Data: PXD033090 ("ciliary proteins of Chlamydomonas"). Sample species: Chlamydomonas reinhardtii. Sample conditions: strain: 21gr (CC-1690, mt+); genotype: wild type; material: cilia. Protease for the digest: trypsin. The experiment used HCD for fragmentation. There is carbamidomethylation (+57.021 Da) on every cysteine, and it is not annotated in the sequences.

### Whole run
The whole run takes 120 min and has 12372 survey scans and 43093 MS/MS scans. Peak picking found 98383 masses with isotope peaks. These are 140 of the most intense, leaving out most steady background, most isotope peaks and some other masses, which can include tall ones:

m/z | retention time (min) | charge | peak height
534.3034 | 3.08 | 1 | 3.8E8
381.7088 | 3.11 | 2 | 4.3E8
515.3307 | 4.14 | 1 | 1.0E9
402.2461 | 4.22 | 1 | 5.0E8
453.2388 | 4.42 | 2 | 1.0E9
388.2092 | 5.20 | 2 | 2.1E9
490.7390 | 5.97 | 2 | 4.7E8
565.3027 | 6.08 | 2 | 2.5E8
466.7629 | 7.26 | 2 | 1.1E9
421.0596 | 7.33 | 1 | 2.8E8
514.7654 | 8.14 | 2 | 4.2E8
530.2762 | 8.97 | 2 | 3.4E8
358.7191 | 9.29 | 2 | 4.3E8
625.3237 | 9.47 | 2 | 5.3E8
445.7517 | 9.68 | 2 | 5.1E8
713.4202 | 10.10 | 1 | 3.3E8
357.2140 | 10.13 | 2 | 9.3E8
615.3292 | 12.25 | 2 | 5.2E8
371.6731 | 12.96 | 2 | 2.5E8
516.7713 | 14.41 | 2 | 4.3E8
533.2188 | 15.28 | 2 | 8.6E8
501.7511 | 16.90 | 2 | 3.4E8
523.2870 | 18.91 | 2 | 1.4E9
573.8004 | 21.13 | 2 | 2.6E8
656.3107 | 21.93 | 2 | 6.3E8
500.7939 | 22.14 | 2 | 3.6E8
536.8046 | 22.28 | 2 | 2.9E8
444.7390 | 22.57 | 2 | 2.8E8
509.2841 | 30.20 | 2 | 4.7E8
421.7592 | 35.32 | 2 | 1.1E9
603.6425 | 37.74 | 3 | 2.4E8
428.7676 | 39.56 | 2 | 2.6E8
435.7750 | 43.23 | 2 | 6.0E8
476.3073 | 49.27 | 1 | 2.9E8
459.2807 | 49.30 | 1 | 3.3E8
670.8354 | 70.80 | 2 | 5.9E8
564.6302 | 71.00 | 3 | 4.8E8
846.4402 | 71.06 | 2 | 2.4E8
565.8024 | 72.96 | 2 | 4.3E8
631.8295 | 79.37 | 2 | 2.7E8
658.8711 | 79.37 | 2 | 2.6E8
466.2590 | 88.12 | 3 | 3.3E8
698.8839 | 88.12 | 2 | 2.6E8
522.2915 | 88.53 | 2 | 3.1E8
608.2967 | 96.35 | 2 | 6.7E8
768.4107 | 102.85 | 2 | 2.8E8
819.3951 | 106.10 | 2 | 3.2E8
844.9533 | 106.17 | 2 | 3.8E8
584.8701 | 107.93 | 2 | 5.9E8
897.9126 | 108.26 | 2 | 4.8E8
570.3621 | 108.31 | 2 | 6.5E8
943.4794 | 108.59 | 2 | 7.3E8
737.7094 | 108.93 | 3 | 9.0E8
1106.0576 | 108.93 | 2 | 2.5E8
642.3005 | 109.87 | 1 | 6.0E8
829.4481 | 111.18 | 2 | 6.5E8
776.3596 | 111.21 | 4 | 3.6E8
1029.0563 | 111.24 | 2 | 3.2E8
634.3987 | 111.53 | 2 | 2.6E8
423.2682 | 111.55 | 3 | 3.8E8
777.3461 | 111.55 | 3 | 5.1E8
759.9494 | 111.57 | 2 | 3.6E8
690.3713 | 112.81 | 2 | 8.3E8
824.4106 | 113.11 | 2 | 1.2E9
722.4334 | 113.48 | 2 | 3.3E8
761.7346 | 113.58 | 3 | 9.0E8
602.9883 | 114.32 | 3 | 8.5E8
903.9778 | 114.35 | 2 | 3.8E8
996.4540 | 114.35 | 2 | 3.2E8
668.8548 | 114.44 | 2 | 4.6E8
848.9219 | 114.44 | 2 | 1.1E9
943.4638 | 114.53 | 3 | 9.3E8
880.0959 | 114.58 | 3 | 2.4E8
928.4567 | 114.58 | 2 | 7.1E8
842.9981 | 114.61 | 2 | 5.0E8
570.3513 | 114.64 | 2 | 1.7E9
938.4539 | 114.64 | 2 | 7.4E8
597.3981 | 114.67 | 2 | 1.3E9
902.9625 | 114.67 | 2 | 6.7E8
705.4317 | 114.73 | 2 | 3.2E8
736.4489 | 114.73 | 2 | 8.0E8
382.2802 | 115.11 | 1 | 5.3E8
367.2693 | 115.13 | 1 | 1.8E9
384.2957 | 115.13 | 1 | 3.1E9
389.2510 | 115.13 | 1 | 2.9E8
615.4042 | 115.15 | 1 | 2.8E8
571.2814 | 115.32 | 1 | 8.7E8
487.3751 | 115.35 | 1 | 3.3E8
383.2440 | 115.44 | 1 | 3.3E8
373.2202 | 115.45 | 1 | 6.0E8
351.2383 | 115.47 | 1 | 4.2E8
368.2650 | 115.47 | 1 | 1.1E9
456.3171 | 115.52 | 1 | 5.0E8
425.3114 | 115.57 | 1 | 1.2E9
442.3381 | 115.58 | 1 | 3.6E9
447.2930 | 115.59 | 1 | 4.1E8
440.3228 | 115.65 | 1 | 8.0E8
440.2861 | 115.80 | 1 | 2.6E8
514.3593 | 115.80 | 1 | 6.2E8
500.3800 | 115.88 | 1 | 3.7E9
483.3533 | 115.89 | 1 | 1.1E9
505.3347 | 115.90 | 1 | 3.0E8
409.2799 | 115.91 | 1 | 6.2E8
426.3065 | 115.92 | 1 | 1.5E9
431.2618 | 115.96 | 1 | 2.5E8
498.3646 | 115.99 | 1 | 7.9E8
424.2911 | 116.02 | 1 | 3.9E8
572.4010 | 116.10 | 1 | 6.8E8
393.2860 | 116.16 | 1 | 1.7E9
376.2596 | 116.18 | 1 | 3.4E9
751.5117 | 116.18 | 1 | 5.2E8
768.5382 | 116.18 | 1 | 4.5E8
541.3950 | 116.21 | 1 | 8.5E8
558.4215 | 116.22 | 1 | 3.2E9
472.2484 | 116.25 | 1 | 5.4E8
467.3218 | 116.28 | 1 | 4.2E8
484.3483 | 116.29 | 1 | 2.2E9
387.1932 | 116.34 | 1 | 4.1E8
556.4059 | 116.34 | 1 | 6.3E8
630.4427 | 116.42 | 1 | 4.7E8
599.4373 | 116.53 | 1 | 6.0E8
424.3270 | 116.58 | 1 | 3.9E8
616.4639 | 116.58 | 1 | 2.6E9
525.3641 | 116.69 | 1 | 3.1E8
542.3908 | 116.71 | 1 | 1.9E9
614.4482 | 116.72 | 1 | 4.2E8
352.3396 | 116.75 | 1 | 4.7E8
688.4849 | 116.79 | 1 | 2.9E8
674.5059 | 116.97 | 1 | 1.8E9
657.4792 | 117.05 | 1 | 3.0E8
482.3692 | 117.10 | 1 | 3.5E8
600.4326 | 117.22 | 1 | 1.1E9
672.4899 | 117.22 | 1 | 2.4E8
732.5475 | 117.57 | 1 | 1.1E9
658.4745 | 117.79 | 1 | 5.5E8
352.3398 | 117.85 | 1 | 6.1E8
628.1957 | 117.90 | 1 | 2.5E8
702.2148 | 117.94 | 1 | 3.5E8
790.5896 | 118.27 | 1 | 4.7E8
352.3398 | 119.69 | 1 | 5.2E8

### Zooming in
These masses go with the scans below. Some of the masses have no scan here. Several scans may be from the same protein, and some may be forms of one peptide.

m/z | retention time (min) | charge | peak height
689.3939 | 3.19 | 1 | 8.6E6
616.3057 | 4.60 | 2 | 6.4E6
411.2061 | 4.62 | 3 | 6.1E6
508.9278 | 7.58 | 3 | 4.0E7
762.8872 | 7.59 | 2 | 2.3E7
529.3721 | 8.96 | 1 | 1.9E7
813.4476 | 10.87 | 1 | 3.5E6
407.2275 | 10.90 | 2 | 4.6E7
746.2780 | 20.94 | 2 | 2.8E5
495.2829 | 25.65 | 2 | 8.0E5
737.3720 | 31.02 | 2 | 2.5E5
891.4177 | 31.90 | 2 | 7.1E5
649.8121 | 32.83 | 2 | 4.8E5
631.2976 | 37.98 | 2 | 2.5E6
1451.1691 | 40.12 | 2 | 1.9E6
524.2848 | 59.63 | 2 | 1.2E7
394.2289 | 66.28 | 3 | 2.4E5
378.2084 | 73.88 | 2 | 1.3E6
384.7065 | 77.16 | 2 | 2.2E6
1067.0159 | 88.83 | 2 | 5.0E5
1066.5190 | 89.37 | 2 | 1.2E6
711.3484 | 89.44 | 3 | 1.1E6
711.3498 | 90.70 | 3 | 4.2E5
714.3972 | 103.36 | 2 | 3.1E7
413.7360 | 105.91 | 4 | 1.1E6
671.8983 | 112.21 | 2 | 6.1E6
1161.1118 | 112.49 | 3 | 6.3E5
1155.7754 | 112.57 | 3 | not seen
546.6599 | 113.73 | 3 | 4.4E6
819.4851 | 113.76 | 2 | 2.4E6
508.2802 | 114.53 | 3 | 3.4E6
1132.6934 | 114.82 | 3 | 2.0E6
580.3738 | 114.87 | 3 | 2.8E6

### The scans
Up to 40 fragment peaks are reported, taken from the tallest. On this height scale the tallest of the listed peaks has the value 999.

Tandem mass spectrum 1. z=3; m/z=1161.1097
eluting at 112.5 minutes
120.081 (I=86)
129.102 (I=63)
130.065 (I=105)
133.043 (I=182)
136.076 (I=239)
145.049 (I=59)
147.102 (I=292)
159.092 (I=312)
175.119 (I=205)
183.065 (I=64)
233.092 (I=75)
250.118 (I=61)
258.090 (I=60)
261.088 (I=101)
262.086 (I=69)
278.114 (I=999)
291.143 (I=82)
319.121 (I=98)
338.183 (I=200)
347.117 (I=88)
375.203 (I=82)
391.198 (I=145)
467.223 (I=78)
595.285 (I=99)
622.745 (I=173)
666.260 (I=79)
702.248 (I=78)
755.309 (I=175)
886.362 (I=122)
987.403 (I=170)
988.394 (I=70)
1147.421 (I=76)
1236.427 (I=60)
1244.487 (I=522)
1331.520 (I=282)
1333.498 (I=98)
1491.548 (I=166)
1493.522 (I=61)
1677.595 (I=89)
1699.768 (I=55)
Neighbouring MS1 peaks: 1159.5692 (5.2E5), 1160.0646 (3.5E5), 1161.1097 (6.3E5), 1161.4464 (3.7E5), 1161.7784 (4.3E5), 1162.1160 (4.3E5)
Fragment matches: y1 175.119, y2 338.183, y3 467.223, y4 595.285, y5 755.309, y6 886.362, y7 987.403, y8 1147.421, y9 1244.487, y9 2+ 622.745, y10 1331.520, y10 2+ 666.260, y11 1491.548, b2 278.114, b3 391.198, b2-NH3 261.088, a2 250.118, PC internal 258.090, TC internal 262.086, CW-CO internal 319.121, CW internal 347.117, Imm-C(cam) 133.043, Imm-Y 136.076, Imm-W 159.092
Possible sequences:
  YNIP(+15.99)GSACNDCCLTCWCSPCTMCQEYR picked at isotope +2 - 0.65
  YNIPGSACNDCCLTCW(+15.99)CSPCTMCQEYR picked at isotope +2 - 0.25
Positional isomers that this scan does not fully resolve.
From: Detergent resistant membrane protein-2 (Q1ALD6)

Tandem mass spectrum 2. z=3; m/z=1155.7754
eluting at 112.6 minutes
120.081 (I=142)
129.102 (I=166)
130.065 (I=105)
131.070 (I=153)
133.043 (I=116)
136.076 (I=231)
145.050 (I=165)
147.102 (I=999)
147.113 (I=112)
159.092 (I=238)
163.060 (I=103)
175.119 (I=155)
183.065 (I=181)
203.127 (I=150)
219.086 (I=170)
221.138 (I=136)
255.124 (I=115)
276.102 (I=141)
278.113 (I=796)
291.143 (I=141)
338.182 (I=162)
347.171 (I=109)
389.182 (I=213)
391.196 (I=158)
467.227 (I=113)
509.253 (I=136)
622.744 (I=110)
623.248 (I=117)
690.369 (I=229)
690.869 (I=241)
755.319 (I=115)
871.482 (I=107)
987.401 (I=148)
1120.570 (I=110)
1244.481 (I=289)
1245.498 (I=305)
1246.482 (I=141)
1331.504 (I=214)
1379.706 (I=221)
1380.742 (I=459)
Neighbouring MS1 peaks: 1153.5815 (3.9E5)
Fragment matches: y1 175.119, y2 338.182, y3 467.227, y5 755.319, y7 987.401, y9 1244.481, y9 2+ 622.744, y10 1331.504, b2 278.113, b3 391.196, Imm-C(cam) 133.043, Imm-Y 136.076, Imm-W 159.092, y9 2+ 13C 623.248
Possible sequences:
  YNIPGSACNDCCLTCWCSPCTMCQEYR picked at isotope +2 - 0.90
From: Detergent resistant membrane protein-2 (Q1ALD6)

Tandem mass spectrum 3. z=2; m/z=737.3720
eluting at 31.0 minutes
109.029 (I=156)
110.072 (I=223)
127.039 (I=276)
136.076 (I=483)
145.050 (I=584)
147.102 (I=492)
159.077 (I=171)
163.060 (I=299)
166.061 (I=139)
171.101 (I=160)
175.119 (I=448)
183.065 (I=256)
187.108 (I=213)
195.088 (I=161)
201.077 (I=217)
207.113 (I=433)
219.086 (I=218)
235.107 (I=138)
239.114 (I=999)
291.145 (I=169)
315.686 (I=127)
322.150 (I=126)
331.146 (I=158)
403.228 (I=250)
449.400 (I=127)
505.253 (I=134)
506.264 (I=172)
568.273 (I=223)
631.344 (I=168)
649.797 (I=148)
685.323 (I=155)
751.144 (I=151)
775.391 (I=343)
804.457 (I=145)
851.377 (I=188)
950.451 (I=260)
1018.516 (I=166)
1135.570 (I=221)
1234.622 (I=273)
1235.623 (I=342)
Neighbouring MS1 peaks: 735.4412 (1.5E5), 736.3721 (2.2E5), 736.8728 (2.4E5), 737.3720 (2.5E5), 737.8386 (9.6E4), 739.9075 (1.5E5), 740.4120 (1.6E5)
Fragment matches: -
Possible sequences: none found

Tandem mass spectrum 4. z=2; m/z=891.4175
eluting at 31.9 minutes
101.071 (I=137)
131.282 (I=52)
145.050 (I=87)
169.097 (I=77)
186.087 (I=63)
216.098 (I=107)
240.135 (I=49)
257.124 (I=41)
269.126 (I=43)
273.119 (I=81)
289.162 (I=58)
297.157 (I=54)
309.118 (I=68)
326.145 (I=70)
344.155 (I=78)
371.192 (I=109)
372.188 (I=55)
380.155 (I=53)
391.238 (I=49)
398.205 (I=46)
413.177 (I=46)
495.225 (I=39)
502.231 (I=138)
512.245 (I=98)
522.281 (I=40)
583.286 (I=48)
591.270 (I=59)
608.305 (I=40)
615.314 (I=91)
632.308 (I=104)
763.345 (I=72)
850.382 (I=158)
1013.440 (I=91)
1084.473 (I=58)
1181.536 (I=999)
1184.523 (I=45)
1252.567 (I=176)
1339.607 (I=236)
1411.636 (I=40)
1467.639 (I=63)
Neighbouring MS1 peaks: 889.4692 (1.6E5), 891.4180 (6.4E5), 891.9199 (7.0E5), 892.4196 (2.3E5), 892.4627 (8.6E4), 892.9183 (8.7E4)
Fragment matches: y3 289.162, y8 632.308, y9 763.345, y10 850.382, y11 1013.440, y12 1084.473, y13 1181.536, y13 2+ 591.270, y14 1252.567, y15 1339.607, y17 1467.639, b4 372.188, b2-H2O 169.097, b3-H2O 297.157, b6-H2O 512.245, b7-H2O 583.286, QG internal 186.087, SQ internal 216.098, APA internal 240.135, QGA internal 257.124, SQG internal 273.119, SQGA internal 344.155, Imm-Q 101.071
Possible sequences:
  VSQGASAPAYSMGGTGAGGR - 0.99
From: Uncharacterized protein (CHLRE_12g538050v5, A0A2K3D5A7)

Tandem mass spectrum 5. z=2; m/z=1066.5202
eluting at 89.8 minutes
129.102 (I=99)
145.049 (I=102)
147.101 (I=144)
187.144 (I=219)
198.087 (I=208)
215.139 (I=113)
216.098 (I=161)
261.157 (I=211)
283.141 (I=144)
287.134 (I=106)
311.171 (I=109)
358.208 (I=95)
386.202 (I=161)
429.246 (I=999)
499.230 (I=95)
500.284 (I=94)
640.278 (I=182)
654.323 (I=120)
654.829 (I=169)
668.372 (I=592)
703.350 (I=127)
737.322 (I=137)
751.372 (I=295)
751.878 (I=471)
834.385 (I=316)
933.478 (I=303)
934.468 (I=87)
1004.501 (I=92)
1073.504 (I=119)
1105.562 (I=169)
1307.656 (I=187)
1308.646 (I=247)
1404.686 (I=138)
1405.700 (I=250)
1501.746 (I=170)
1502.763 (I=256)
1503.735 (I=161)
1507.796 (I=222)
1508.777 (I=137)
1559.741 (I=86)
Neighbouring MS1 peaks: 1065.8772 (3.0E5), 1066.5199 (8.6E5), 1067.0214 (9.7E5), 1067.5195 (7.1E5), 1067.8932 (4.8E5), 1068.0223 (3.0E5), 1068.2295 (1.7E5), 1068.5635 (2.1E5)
Fragment matches: y2 261.157, y4 429.246, y5 500.284, y7 668.372, y13 1307.656, y13 2+ 654.323, y14 1404.686, y15 1501.746, y15 2+ 751.372, b3 216.098, b5 386.202, y1-H2O 129.102, b3-H2O 198.087, b6-H2O 499.230, a5 358.208, PAN internal 283.141, AAPA internal 311.171, PPQAMD internal 640.278, y13 2+ 13C 654.829, y15 2+ 13C 751.878
Possible sequences:
  GSAVAMGGPPPPQAMDPAAPANK - 0.90
From: Detergent resistant membrane protein-2 (Q1ALD6)

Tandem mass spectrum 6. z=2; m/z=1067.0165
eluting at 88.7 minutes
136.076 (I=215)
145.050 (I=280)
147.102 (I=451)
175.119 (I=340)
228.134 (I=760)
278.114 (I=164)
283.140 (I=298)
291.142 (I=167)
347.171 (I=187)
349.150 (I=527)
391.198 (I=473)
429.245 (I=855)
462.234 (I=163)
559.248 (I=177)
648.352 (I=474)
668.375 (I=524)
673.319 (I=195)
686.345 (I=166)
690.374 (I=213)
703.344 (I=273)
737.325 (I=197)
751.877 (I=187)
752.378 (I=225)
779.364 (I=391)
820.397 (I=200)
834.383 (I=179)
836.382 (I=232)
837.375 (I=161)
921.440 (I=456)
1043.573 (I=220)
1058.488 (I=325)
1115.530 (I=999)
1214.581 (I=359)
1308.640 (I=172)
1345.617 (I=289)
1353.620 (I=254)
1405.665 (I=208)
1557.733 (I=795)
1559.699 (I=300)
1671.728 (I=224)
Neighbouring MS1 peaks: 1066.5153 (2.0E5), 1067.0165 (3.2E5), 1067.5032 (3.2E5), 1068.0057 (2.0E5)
Relative to scan 5, this peptide measures about 0.99 Da heavier. Recurring here: that scan's y4 and y7. Shifted by that mass, divided by the ion's charge: that scan's y13 to 1308.640, y14 to 1405.665, y15 2+ to 751.877.
Fragment matches: y4 429.245, y7 668.375, y13 1308.640, y14 1405.665, y14 2+ 703.344, y15 2+ 751.877, precursor-NH3 2+ 1058.488, y15 2+ 13C 752.378
Possible sequences:
  GSAVAMGGPPPPQ(+0.98)AMDPAAPANK - 0.50
From: Detergent resistant membrane protein-2 (Q1ALD6), if the peptide is right

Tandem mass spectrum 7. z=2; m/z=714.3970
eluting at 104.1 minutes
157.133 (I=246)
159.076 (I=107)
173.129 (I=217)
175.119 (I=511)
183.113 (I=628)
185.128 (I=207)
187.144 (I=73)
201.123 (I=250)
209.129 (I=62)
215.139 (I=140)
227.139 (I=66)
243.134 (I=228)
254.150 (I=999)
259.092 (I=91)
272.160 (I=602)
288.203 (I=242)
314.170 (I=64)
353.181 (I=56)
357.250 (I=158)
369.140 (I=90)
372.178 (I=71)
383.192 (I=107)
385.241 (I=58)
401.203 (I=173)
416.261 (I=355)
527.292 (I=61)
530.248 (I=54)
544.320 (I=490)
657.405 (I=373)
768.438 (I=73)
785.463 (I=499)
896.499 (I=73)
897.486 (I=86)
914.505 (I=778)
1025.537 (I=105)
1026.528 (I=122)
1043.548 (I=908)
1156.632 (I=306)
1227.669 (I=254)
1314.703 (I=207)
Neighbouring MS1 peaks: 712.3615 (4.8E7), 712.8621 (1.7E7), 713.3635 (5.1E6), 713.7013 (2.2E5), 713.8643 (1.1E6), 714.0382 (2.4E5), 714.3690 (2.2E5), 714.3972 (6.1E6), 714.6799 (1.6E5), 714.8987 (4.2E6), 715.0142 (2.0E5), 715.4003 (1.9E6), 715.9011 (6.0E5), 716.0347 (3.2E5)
Fragment matches: y1 175.119, y2 288.203, y3 416.261, y4 544.320, y5 657.405, y6 785.463, y7 914.505, y8 1043.548, y9 1156.632, y10 1227.669, y11 1314.703, b2 201.123, b3 272.160, b4 385.241, y4-NH3 527.292, y6-NH3 768.438, y7-H2O 896.499, y7-NH3 897.486, y8-H2O 1025.537, y8-NH3 1026.528, b2-H2O 183.113, b3-H2O 254.150, a2 173.129, a4 357.250, AL-CO internal 157.133, SA internal 159.076, AL internal 185.128, LE-CO internal 215.139, LE internal 243.134, EE internal 259.092, ALE internal 314.170, LEE internal 372.178, SALE internal 401.203
Possible sequences:
  ISALEEQLQQIR - 0.99
From: Keratin, type I cytoskeletal 10 (KRT10, P13645, Homo sapiens) (or a close relative), a common contaminant

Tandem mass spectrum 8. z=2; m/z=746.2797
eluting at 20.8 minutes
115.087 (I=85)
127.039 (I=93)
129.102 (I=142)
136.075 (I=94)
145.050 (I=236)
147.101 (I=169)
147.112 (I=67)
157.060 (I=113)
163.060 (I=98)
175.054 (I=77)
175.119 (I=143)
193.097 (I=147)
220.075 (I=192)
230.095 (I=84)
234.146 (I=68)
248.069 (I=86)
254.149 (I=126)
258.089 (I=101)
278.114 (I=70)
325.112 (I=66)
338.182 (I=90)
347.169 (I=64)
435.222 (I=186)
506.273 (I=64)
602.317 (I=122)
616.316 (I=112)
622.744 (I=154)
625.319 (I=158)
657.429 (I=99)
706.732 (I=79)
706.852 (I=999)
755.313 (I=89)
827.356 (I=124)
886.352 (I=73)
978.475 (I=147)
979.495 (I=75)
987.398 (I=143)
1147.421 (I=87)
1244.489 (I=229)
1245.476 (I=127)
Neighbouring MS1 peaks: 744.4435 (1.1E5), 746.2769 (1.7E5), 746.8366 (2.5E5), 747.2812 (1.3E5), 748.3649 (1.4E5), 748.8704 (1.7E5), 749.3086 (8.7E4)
Fragment matches: y1 175.119, y2 338.182, y5 755.313, y6 886.352, y7 987.398, y8 1147.421, y9 1244.489, y9 2+ 622.744, b2 248.069, a2 220.075, Imm-Y 136.075
Possible sequences:
  CSPCTMCQEYR - 0.99
From: Detergent resistant membrane protein-2 (Q1ALD6)

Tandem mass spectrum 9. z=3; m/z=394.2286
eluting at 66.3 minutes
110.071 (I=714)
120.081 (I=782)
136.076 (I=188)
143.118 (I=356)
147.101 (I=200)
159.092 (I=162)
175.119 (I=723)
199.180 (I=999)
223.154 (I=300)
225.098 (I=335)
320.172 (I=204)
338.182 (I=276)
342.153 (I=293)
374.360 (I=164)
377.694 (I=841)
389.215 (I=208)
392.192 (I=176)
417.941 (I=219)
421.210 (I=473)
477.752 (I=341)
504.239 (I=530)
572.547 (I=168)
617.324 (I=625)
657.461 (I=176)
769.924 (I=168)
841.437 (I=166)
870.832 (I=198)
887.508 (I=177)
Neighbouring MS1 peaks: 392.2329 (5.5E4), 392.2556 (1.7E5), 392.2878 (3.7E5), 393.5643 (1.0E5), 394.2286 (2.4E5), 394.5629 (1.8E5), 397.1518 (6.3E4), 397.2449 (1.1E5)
Fragment matches: y1 175.119, y3 389.215, y4 504.239, y5 617.324, y6 2+ 377.694, y7 2+ 421.210, y8 2+ 477.752, a2 199.180, SH internal 225.098, LSH-H2O internal 320.172, LSH internal 338.182, Imm-H 110.071
Possible sequences:
  LILSHIDVDR - 0.99
From: EF-hand domain-containing protein (CHLRE_07g347050v5, A0A2K3DL29)

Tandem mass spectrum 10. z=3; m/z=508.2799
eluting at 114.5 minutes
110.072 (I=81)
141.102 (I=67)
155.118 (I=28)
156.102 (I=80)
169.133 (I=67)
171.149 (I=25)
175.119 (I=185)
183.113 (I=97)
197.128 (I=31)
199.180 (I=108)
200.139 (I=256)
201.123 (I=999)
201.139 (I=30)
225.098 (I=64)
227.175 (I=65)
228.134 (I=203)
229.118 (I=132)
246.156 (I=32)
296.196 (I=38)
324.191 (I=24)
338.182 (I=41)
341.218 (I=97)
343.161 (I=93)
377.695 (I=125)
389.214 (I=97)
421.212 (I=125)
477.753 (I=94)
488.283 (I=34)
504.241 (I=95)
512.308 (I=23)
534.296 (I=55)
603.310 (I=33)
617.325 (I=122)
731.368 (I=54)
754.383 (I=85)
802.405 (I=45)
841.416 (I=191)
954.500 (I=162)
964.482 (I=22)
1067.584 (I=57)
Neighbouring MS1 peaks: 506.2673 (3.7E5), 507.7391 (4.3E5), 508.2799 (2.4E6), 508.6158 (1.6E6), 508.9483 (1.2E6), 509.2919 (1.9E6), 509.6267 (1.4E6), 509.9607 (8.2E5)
Against scan 9, this peptide measures about 342.15 Da heavier. The peaks in common include that scan's y1, y3, y4, y5, y6 2+, y7 2+ and y8 2+.
Fragment matches: y1 175.119, y3 389.214, y4 504.241, y5 617.325, y6 754.383, y6 2+ 377.695, y7 841.416, y7 2+ 421.212, y8 954.500, y8 2+ 477.753, y9 1067.584, y9 2+ 534.296, b2 229.118, b3 343.161, a2 201.123, LI-CO internal 199.180, IN-CO internal 200.139, SH internal 225.098, LI internal 227.175, IN internal 228.134, LSH internal 338.182, INL internal 341.218, Imm-H 110.072
Possible sequences:
  DINLILSHIDVDR - 0.99
From: EF-hand domain-containing protein (CHLRE_07g347050v5, A0A2K3DL29)

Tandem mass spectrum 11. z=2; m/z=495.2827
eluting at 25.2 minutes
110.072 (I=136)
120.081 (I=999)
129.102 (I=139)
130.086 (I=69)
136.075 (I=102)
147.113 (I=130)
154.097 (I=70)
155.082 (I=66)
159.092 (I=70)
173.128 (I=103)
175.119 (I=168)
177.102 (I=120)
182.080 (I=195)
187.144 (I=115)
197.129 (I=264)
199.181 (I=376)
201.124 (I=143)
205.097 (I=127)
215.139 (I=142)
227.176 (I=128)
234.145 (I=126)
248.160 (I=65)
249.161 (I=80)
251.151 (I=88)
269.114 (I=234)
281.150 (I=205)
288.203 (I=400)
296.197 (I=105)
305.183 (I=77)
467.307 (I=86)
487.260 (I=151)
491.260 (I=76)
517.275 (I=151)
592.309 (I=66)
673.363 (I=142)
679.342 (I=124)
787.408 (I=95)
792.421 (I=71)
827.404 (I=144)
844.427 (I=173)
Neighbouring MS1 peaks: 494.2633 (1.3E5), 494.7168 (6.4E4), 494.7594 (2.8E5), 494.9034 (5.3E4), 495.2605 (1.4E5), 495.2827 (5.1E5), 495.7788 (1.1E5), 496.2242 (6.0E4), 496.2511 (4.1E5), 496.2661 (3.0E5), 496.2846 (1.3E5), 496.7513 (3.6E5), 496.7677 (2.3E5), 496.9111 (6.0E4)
Fragment matches: -
Possible sequences: not identified
Seems to contain ions of: QALSTWASK/2 at m/z 496.27, with y1 147.113, y2 234.145, y3 305.183, y4 491.260, y5 592.309, y6 679.342, y7 792.421

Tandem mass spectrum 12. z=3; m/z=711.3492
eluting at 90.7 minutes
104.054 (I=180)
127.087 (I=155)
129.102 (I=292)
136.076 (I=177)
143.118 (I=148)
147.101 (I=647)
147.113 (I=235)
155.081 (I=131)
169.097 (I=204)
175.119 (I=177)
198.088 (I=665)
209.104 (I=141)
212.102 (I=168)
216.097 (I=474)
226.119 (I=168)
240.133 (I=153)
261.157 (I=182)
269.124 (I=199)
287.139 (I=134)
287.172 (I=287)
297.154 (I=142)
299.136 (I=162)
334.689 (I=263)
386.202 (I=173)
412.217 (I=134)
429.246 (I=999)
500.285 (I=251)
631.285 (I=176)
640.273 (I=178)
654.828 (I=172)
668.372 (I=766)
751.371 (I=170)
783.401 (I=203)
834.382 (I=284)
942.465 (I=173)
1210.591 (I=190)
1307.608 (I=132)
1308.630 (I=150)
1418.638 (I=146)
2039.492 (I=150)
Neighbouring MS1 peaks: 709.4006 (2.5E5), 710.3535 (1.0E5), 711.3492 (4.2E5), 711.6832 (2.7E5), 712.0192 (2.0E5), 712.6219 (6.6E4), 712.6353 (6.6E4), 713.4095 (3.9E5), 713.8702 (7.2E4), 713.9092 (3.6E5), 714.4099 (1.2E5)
The same neutral mass as scan 5, in a different charge state. The peaks in common include scan 5's b3, b5, y2, y4, y5, y7 and y15 2+.
Fragment matches: y1 147.113, y2 261.157, y4 429.246, y5 500.285, y7 668.372, y7 2+ 334.689, y8 783.401, y12 1210.591, y15 2+ 751.371, b3 216.097, b5 386.202, b8 631.285, y1-H2O 129.102, y4-NH3 412.217, b3-H2O 198.088, b4-H2O 297.154, GP-CO internal 127.087, GP internal 155.081, PA internal 169.097, GGP internal 212.102, PQ internal 226.119, PAA internal 240.133, PPQAMD internal 640.273, Imm-M 104.054
Possible sequences:
  GSAVAMGGPPPPQAMDPAAPANK - 0.90
From: Detergent resistant membrane protein-2 (Q1ALD6)

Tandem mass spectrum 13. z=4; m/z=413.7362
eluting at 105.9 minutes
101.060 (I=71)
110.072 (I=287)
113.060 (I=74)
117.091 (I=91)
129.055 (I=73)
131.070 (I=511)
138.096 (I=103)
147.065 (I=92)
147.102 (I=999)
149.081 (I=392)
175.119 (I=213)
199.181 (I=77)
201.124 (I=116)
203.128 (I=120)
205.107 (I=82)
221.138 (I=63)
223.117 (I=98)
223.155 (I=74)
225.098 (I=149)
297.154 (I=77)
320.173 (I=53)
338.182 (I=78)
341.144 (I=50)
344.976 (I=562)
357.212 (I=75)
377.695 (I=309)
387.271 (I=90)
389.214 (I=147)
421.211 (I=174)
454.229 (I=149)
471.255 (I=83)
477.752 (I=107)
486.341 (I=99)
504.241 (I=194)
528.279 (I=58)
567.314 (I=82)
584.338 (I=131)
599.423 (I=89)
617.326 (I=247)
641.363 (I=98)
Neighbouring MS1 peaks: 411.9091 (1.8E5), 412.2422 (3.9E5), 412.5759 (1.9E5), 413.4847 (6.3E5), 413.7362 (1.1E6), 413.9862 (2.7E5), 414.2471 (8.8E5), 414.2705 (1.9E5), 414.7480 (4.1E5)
Fragment matches: y1 175.119, y3 389.214, y4 504.241, y5 617.326, y6 2+ 377.695, y7 2+ 421.211, y8 2+ 477.752, b3 357.212, b4 471.255, b5 584.338, b4-NH3 454.229, b5-NH3 567.314, LSH-H2O internal 320.173, LSH internal 338.182, Imm-H 110.072
Possible sequences:
  KDINLILSHIDVDR picked at isotope +1 - 0.99
From: EF-hand domain-containing protein (CHLRE_07g347050v5, A0A2K3DL29)

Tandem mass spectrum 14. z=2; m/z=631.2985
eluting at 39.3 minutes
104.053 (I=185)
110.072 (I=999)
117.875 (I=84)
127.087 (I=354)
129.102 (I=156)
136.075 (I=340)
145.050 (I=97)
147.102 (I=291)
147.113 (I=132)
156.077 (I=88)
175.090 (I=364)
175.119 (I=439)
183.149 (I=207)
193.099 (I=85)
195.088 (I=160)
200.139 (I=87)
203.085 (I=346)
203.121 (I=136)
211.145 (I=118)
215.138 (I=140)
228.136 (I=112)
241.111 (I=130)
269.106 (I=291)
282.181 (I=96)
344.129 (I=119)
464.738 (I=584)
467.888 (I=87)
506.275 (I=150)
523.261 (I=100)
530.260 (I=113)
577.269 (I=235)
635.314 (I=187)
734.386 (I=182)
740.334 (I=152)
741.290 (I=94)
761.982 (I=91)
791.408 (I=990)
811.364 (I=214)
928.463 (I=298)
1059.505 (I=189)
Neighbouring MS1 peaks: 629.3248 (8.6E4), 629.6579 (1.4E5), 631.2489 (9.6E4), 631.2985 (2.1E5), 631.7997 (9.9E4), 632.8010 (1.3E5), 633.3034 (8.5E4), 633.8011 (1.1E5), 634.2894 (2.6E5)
Fragment matches: y1 175.119, y4 506.275, y5 635.314, y6 734.386, y7 791.408, y8 928.463, y8 2+ 464.738, y9 1059.505, y9 2+ 530.260, b2 203.085, a2 175.090, HG internal 195.088, MH-CO internal 241.111, MH internal 269.106, Imm-M 104.053, Imm-H 110.072
Possible sequences:
  AMMHGVETMVR - 0.99
From: EF-hand domain-containing protein (CHLRE_07g347050v5, A0A2K3DL29)

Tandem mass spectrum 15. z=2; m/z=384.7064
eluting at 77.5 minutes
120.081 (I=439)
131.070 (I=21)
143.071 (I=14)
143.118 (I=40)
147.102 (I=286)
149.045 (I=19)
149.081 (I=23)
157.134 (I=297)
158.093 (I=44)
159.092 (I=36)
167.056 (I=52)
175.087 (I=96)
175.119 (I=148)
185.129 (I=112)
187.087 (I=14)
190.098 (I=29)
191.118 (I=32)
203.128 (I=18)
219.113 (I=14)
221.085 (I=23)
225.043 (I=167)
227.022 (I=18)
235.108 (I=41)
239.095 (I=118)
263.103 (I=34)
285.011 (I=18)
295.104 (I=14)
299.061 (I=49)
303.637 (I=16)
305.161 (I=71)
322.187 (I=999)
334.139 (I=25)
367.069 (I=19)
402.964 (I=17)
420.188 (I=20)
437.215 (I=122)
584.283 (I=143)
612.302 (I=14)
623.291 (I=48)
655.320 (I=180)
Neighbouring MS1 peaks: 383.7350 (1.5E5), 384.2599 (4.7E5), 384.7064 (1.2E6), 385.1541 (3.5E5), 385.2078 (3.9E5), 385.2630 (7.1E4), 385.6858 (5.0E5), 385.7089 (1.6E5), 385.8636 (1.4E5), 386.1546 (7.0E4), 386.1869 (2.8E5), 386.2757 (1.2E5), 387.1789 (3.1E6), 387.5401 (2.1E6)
Fragment matches: -
Possible sequences: unidentified

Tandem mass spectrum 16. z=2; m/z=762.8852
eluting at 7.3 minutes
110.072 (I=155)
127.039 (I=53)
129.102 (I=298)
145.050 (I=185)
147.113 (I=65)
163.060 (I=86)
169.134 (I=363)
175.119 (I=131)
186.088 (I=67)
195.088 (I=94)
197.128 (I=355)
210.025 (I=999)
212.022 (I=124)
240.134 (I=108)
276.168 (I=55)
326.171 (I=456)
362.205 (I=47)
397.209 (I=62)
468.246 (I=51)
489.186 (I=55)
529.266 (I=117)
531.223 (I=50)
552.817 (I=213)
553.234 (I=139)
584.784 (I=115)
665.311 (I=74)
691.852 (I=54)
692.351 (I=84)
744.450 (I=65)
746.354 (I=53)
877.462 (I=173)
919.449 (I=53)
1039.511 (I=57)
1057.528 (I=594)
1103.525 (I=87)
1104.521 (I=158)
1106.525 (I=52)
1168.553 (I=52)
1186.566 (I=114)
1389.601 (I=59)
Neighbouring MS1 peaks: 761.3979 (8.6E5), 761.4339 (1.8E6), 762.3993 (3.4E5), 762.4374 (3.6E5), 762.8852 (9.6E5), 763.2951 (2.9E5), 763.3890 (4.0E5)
Fragment matches: y1 147.113, y11 1057.528, y11 2+ 529.266, y12 1186.566, y14 2+ 691.852, b3 240.134, b5 468.246, y1-H2O 129.102, y11-H2O 1039.511, y12-H2O 1168.553, y12-H2O 2+ 584.784, PVE internal 326.171, APVE internal 397.209, Imm-H 110.072, y14 2+ 13C 692.351
Possible sequences:
  AAPVEPASTSHAATSK - 0.90
From: EF-hand domain-containing protein (CHLRE_07g347050v5, A0A2K3DL29)

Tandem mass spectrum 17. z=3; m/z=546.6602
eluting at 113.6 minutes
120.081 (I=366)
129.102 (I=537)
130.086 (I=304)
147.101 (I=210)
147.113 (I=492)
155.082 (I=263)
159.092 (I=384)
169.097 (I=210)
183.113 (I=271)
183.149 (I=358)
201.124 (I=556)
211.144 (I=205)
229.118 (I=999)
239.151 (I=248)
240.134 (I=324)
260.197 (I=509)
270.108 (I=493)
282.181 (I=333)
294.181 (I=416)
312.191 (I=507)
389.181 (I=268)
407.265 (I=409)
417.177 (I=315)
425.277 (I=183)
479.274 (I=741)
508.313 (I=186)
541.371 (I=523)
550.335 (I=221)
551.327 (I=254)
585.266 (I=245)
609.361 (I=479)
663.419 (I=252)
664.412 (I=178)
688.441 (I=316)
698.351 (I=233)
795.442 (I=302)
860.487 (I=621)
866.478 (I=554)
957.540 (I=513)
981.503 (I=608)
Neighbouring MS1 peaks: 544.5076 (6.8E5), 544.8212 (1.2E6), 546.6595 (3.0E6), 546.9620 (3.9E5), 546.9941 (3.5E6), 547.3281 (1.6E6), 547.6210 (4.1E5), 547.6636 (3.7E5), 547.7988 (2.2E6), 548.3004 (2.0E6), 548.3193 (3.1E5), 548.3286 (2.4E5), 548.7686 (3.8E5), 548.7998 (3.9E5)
Fragment matches: y1 147.113, y2 260.197, y5 541.371, y6 688.441, y8 860.487, y9 957.540, y9 2+ 479.274, y1-H2O 129.102, y1-NH3 130.086, b2-H2O 239.151, b2-NH3 240.134, b2-H2O 2+ 120.081, b3-NH3 2+ 169.097, b5-H2O 550.335, b6-H2O 663.419, PGD internal 270.108, PAI internal 282.181, PIT-H2O internal 294.181, PIT internal 312.191, PGDF internal 417.177, PITI internal 425.277, PGDFPA internal 585.266
Possible sequences:
  QKPITIPGDFPAILK - 0.90
From: EF-hand domain-containing protein (CHLRE_07g347050v5, A0A2K3DL29)

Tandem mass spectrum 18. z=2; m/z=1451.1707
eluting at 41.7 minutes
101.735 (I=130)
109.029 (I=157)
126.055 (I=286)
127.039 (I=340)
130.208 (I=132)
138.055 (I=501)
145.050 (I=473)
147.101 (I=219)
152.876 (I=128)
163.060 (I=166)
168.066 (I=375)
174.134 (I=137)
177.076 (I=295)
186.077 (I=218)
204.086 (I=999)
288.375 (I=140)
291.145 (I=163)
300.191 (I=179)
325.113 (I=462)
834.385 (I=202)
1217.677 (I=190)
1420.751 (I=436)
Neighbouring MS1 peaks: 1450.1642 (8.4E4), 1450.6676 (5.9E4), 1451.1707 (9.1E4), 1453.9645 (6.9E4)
Fragment matches: -
Possible sequences: no peptide assigned

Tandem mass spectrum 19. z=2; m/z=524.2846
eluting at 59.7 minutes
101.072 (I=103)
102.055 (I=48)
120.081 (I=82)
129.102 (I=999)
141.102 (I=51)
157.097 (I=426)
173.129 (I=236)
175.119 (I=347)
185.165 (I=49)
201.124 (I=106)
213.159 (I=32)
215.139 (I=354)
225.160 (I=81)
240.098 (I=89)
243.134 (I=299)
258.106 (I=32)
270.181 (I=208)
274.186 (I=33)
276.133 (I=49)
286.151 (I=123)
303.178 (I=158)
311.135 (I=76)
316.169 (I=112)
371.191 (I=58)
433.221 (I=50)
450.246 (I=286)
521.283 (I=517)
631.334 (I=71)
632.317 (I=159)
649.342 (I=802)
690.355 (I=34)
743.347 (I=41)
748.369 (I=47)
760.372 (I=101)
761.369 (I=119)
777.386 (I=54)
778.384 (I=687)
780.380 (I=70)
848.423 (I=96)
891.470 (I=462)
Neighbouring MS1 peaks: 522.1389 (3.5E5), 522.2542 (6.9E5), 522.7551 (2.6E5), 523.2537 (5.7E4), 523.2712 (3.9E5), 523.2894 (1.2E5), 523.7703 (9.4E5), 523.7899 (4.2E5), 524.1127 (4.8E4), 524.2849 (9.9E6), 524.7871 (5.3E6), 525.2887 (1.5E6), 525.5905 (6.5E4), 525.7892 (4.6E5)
Fragment matches: y1 175.119, y2 303.178, y3 450.246, y4 521.283, y5 649.342, y6 778.384, y7 891.470, b2 157.097, b3 270.181, y2-NH3 286.151, y3-NH3 433.221, y5-NH3 632.317, y6-H2O 760.372, a2 129.102, VL-CO internal 185.165, VL internal 213.159, LE-CO internal 215.139, LE internal 243.134, FQ internal 276.133, LEQ internal 371.191, Imm-Q 101.072, Imm-E 102.055, Imm-F 120.081
Possible sequences:
  GVLEQAFQR - 0.99
From: EF-hand domain-containing protein (CHLRE_07g347050v5, A0A2K3DL29)

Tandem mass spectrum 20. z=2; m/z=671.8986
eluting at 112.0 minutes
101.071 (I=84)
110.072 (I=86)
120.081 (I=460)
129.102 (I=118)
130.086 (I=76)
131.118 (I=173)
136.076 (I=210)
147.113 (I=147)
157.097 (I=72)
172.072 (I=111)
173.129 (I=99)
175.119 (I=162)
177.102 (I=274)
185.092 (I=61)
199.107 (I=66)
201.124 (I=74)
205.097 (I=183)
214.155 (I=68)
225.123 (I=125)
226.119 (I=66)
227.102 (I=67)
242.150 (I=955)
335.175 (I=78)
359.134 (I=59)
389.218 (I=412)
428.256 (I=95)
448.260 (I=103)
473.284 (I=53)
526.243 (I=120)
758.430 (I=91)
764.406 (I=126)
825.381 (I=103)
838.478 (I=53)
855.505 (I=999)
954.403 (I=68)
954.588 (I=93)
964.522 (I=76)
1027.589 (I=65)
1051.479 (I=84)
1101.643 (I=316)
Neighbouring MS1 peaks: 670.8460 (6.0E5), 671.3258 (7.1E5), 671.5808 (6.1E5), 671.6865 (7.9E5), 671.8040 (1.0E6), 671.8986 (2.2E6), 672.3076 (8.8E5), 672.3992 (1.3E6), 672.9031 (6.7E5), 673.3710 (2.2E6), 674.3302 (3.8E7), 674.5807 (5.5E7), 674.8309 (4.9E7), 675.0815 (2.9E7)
Fragment matches: y1 175.119, y8 855.505, y8 2+ 428.256, y10 1101.643, b2 242.150, b3 389.218, y8-NH3 838.478, b2-NH3 225.123, a2 214.155, SI-CO internal 173.129, SI internal 201.124, PQ internal 226.119, Imm-Q 101.071, Imm-F 120.081
Possible sequences:
  IQFVPQAASIIR - 0.75
From: EF-hand domain-containing protein (CHLRE_07g347050v5, A0A2K3DL29), if the peptide is right

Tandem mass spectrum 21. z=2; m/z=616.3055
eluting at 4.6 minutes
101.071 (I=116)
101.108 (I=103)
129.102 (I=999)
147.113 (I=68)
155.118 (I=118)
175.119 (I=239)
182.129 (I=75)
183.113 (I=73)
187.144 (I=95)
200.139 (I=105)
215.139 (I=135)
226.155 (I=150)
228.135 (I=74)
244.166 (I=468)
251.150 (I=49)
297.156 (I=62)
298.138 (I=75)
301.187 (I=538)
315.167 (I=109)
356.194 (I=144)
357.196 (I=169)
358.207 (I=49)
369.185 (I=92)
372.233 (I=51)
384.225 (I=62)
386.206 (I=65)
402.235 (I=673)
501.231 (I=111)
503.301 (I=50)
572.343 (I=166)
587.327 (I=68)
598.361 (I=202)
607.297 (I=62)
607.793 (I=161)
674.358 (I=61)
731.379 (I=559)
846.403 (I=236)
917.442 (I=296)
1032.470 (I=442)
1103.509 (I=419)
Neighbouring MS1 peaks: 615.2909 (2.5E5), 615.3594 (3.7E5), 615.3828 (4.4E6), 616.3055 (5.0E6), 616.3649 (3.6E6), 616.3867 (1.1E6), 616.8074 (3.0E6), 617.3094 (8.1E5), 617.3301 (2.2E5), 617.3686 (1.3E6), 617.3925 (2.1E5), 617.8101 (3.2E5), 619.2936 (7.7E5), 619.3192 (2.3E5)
Fragment matches: y1 175.119, y5 587.327, y6 674.358, y7 731.379, y8 846.403, y9 917.442, y10 1032.470, y11 1103.509, b2 200.139, b3 315.167, b4 386.206, b5 501.231, b2-H2O 182.129, b2-NH3 183.113, b3-H2O 297.156, b3-NH3 298.138, a1 101.108, a4 358.207, precursor-H2O 2+ 607.297, precursor-NH3 2+ 607.793, LN internal 228.135, QLN internal 356.194, Imm-Q 101.071
Possible sequences:
  KADADGSGQLNR - 0.99
From: EF-hand domain-containing protein (CHLRE_07g347050v5, A0A2K3DL29)

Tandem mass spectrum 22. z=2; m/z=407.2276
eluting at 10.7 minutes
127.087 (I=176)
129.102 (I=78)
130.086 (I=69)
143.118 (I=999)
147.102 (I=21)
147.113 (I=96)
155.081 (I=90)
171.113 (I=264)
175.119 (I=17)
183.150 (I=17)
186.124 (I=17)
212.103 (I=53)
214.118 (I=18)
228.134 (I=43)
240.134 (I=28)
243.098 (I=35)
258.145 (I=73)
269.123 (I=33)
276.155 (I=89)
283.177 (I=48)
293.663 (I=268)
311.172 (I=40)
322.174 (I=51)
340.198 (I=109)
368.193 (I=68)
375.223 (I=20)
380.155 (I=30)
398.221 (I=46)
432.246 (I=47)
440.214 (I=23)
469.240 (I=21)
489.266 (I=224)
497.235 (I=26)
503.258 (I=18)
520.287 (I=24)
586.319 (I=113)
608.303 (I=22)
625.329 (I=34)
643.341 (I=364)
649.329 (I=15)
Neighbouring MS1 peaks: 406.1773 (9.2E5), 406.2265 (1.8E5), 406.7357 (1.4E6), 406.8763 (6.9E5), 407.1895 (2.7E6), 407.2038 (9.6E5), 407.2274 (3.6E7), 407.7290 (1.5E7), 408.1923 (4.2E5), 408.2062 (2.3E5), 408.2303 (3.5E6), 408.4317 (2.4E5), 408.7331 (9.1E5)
Fragment matches: y1 147.113, y2 276.155, y3 375.223, y4 432.246, y5 489.266, y6 586.319, y6 2+ 293.663, y7 643.341, y7 2+ 322.174, b2 171.113, b3 228.134, y1-H2O 129.102, y1-NH3 130.086, y2-H2O 258.145, y7-H2O 625.329, b7-H2O 520.287, b8-H2O 649.329, a2 143.118, precursor-H2O 2+ 398.221, GP-CO internal 127.087, GP internal 155.081, GPG internal 212.103, GGV internal 214.118, GPGG internal 269.123, PGGV internal 311.172, PGGVE internal 440.214
Possible sequences:
  GLGPGGVEK - 0.99
From: Detergent resistant membrane protein-2 (Q1ALD6)

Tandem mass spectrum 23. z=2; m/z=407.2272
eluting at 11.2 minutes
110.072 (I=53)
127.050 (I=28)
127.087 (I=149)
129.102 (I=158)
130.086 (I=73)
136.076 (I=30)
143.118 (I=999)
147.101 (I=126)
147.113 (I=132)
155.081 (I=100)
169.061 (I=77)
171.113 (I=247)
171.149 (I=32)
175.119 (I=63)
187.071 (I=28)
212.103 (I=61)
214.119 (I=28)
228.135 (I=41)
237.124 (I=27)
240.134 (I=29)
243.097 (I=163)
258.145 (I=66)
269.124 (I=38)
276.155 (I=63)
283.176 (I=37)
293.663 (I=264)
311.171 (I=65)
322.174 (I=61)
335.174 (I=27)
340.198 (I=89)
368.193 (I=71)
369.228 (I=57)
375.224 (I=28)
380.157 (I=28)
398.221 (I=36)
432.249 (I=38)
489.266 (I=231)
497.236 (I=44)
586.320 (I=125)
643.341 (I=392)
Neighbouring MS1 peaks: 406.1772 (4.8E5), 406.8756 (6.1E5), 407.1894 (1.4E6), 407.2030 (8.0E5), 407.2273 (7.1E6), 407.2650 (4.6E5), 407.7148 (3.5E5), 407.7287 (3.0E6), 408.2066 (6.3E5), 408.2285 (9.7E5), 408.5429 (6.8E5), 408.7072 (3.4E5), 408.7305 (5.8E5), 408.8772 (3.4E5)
Same precursor as scan 22. Recurring here: scan 22's y2, y3, y4, y5, y6, y6 2+, y7 and y7 2+.
Fragment matches: y1 147.113, y2 276.155, y3 375.224, y4 432.249, y5 489.266, y6 586.320, y6 2+ 293.663, y7 643.341, y7 2+ 322.174, b2 171.113, b3 228.135, y1-H2O 129.102, y1-NH3 130.086, y2-H2O 258.145, a2 143.118, precursor-H2O 2+ 398.221, GP-CO internal 127.087, GP internal 155.081, GPG internal 212.103, GGV internal 214.119, GPGG internal 269.124, PGGV internal 311.171
Possible sequences:
  GLGPGGVEK - 0.99
From: Detergent resistant membrane protein-2 (Q1ALD6)

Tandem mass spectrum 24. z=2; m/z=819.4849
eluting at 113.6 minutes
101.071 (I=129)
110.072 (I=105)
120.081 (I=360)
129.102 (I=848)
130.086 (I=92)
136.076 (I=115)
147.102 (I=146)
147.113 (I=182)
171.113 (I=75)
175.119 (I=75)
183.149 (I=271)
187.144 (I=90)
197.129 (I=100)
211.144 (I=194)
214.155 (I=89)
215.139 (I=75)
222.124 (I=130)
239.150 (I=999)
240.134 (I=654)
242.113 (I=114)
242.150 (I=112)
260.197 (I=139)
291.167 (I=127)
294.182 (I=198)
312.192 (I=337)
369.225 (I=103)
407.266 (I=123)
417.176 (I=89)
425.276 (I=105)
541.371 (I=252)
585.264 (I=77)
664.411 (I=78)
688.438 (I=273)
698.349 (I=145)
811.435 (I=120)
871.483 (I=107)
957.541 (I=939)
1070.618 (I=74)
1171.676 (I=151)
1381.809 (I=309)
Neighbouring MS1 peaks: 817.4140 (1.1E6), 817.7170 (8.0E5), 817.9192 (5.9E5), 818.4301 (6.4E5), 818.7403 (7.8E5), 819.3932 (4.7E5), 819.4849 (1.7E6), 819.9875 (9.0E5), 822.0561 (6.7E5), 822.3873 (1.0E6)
The same neutral mass as scan 17, at another charge and at about the same time. The peaks in common include that scan's y1, y2, y5, y6 and y9.
Fragment matches: y1 147.113, y2 260.197, y5 541.371, y6 688.438, y9 957.541, y10 1070.618, y11 1171.676, y13 1381.809, y1-H2O 129.102, y1-NH3 130.086, b2-H2O 239.150, b2-NH3 240.134, a1 101.071, PI-CO internal 183.149, IT-CO internal 187.144, IT-H2O internal 197.129, PI internal 211.144, IT internal 215.139, PIT-H2O internal 294.182, PIT internal 312.192, PGDF internal 417.176, PITI internal 425.276, PGDFPA internal 585.264, Imm-F 120.081
Possible sequences:
  QKPITIPGDFPAILK - 0.99
From: EF-hand domain-containing protein (CHLRE_07g347050v5, A0A2K3DL29)

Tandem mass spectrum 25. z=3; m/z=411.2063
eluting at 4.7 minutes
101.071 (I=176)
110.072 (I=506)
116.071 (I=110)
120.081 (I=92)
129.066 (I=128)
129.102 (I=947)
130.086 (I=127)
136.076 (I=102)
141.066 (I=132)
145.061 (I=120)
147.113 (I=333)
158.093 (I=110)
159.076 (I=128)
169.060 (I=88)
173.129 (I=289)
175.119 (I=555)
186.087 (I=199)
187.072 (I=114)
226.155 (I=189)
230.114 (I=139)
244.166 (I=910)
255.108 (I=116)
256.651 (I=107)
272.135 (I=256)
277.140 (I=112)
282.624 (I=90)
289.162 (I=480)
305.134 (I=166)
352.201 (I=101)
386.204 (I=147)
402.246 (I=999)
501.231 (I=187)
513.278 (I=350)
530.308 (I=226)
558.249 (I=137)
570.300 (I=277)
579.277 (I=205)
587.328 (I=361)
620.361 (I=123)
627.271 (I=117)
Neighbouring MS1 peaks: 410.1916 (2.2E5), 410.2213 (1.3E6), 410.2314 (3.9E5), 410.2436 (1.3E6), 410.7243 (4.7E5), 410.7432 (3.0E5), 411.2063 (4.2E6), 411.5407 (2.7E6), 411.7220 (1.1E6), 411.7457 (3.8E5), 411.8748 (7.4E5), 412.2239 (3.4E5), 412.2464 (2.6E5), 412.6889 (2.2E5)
Same neutral mass as scan 21, in a different charge state and at about the same time. Recurring here: scan 21's b4, b5, y1 and y5.
Fragment matches: y1 175.119, y2 289.162, y3 402.246, y4 530.308, y5 587.328, b4 386.204, b5 501.231, b6 558.249, y1-NH3 158.093, y2-NH3 272.135, y4-NH3 513.278, y5-NH3 570.300, b7-H2O 627.271, GS internal 145.061, AD-CO internal 159.076, GQ internal 186.087, AD internal 187.072, Imm-Q 101.071
Possible sequences:
  KADADGSGQLNR - 0.99
From: EF-hand domain-containing protein (CHLRE_07g347050v5, A0A2K3DL29)

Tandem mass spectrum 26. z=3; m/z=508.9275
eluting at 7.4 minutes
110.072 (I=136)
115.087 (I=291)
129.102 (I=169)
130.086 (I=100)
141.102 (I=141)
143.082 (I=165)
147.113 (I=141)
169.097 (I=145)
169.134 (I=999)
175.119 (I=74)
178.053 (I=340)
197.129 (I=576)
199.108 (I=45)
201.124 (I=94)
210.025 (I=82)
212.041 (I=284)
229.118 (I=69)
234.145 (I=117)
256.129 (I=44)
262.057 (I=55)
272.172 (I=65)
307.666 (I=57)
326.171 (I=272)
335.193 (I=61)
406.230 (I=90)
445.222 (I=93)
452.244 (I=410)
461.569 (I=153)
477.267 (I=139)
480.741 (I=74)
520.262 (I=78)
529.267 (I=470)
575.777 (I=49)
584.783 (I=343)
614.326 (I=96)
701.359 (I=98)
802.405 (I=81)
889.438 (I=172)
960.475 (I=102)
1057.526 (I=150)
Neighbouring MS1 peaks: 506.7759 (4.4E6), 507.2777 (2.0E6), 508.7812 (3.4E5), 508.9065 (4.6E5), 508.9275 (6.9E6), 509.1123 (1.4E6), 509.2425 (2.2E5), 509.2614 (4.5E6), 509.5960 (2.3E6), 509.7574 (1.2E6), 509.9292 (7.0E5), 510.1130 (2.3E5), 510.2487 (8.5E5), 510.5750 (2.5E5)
Same neutral mass as scan 16, at another charge and at about the same time. Recurring here: scan 16's y1, y11 and y11 2+.
Fragment matches: y1 147.113, y2 234.145, y3 335.193, y4 406.230, y5 477.267, y6 614.326, y6 2+ 307.666, y7 701.359, y8 802.405, y9 889.438, y9 2+ 445.222, y10 960.475, y10 2+ 480.741, y11 1057.526, y11 2+ 529.267, y14 3+ 461.569, b2 143.082, y1-H2O 129.102, y1-NH3 130.086, y11-H2O 2+ 520.262, y12-H2O 2+ 584.783, a2 115.087, AP-CO internal 141.102, AP internal 169.097, PV-CO internal 169.134, PV internal 197.129, VE-CO internal 201.124, VE internal 229.118, PAS internal 256.129, PVE internal 326.171, Imm-H 110.072
Possible sequences:
  AAPVEPASTSHAATSK - 0.99
From: EF-hand domain-containing protein (CHLRE_07g347050v5, A0A2K3DL29)

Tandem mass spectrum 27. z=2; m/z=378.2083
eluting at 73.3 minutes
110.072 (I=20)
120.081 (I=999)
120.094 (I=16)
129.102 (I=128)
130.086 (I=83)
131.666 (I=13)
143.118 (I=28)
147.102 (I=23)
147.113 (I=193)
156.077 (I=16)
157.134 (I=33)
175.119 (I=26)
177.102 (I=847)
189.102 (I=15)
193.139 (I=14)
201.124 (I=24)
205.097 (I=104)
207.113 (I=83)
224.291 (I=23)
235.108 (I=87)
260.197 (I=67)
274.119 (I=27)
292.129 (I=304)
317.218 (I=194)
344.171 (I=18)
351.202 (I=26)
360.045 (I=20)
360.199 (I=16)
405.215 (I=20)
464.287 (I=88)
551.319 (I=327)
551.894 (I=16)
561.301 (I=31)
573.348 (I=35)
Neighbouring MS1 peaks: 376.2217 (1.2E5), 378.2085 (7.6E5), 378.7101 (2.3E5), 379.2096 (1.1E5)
Fragment matches: y1 147.113, y2 260.197, y3 317.218, y4 464.287, y5 551.319, b2 205.097, b3 292.129, y1-H2O 129.102, y1-NH3 130.086, b3-H2O 274.119, a2 177.102, FS-CO internal 207.113, FS internal 235.108, SFGL internal 405.215, Imm-F 120.081
Possible sequences:
  GFSFGLK - 0.99
From: Uncharacterized protein (CHLRE_12g538050v5, A0A2K3D5A7)

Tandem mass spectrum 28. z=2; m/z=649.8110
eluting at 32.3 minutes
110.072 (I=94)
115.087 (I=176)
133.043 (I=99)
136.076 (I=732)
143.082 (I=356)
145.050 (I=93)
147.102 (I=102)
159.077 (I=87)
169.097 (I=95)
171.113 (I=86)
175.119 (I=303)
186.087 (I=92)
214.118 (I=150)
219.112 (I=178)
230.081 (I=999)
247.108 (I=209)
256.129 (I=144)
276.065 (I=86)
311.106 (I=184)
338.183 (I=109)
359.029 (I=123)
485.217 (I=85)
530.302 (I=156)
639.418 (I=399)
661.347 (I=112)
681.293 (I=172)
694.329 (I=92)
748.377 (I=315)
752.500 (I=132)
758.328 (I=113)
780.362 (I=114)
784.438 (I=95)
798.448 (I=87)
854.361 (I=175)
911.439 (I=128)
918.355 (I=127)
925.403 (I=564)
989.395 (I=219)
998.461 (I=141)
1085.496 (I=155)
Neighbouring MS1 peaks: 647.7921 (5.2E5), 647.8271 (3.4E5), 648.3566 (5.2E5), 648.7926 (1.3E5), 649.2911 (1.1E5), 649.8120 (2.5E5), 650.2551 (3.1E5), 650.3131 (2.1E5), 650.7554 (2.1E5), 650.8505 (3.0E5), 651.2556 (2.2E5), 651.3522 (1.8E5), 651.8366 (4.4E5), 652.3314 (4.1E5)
Fragment matches: y1 175.119, y5 530.302, y6 661.347, y7 748.377, y8 911.439, y9 998.461, y10 1085.496, b2 143.082, b3 214.118, a2 115.087, Imm-Y 136.076
Possible sequences:
  AAASSYSMGANIR - 0.99
From: Uncharacterized protein (CHLRE_12g538050v5, A0A2K3D5A7)

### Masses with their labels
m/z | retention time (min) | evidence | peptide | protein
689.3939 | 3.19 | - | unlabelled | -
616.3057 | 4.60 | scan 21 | KADADGSGQLNR | EF-hand domain-containing protein (A0A2K3DL29)
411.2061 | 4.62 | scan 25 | KADADGSGQLNR | EF-hand domain-containing protein (A0A2K3DL29)
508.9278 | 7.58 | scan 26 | AAPVEPASTSHAATSK | EF-hand domain-containing protein (A0A2K3DL29)
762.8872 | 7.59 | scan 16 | AAPVEPASTSHAATSK | EF-hand domain-containing protein (A0A2K3DL29)
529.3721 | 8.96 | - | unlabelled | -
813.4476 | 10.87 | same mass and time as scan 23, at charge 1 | GLGPGGVEK | Detergent resistant membrane protein-2 (Q1ALD6)
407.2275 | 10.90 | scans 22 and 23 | GLGPGGVEK | Detergent resistant membrane protein-2 (Q1ALD6)
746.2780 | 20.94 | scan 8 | CSPCTMCQEYR | Detergent resistant membrane protein-2 (Q1ALD6)
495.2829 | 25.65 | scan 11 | unlabelled | -
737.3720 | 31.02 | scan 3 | unlabelled | -
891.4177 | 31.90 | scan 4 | VSQGASAPAYSMGGTGAGGR | Uncharacterized protein (A0A2K3D5A7)
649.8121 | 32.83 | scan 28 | AAASSYSMGANIR | Uncharacterized protein (A0A2K3D5A7)
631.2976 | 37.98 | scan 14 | AMMHGVETMVR | EF-hand domain-containing protein (A0A2K3DL29)
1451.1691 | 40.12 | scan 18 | unlabelled | -
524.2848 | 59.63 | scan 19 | GVLEQAFQR | EF-hand domain-containing protein (A0A2K3DL29)
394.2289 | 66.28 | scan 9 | LILSHIDVDR | EF-hand domain-containing protein (A0A2K3DL29)
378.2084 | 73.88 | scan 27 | GFSFGLK | Uncharacterized protein (A0A2K3D5A7)
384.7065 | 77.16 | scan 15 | unlabelled | -
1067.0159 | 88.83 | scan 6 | GSAVAMGGPPPPQ(+0.98)AMDPAAPANK (uncertain) | Detergent resistant membrane protein-2 (Q1ALD6), if the peptide is right
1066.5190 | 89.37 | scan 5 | GSAVAMGGPPPPQAMDPAAPANK | Detergent resistant membrane protein-2 (Q1ALD6)
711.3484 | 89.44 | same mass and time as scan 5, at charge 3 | GSAVAMGGPPPPQAMDPAAPANK | Detergent resistant membrane protein-2 (Q1ALD6)
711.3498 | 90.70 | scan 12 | GSAVAMGGPPPPQAMDPAAPANK | Detergent resistant membrane protein-2 (Q1ALD6)
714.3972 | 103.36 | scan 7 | ISALEEQLQQIR | KRT10 of Homo sapiens (or a close relative), a contaminant
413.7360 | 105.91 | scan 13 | KDINLILSHIDVDR picked at isotope +1 | EF-hand domain-containing protein (A0A2K3DL29)
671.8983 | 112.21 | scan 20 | IQFVPQAASIIR (uncertain) | EF-hand domain-containing protein (A0A2K3DL29), if the peptide is right
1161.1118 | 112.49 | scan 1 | YNIP(+15.99)GSACNDCCLTCWCSPCTMCQEYR picked at isotope +2 (site uncertain) | Detergent resistant membrane protein-2 (Q1ALD6)
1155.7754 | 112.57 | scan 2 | YNIPGSACNDCCLTCWCSPCTMCQEYR picked at isotope +2 | Detergent resistant membrane protein-2 (Q1ALD6)
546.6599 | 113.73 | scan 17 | QKPITIPGDFPAILK | EF-hand domain-containing protein (A0A2K3DL29)
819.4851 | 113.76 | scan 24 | QKPITIPGDFPAILK | EF-hand domain-containing protein (A0A2K3DL29)
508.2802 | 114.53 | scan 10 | DINLILSHIDVDR | EF-hand domain-containing protein (A0A2K3DL29)
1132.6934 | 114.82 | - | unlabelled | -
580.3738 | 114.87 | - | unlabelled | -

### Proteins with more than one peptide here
- Scans 1, 2, 5, 8, 12, 22 and 23: 4 peptides of Detergent resistant membrane protein-2 (Q1ALD6). These scans cover residues 87-113 and 119-150 of its 151 residues. Scan 6 may belong here too.
- Scans 4, 27 and 28: 3 peptides of Uncharacterized protein (CHLRE_12g538050v5, A0A2K3D5A7). These scans cover residues 334-346, 370-389 and 419-425 of its 542 residues.
- Scans 9, 10, 13, 14, 16, 17, 19, 21, 24, 25 and 26: 8 peptides of EF-hand domain-containing protein (CHLRE_07g347050v5, A0A2K3DL29). These scans cover residues 6-20, 57-72, 172-182, 208-219, 236-249 and 395-403 of its 500 residues. Scan 20 may belong here too.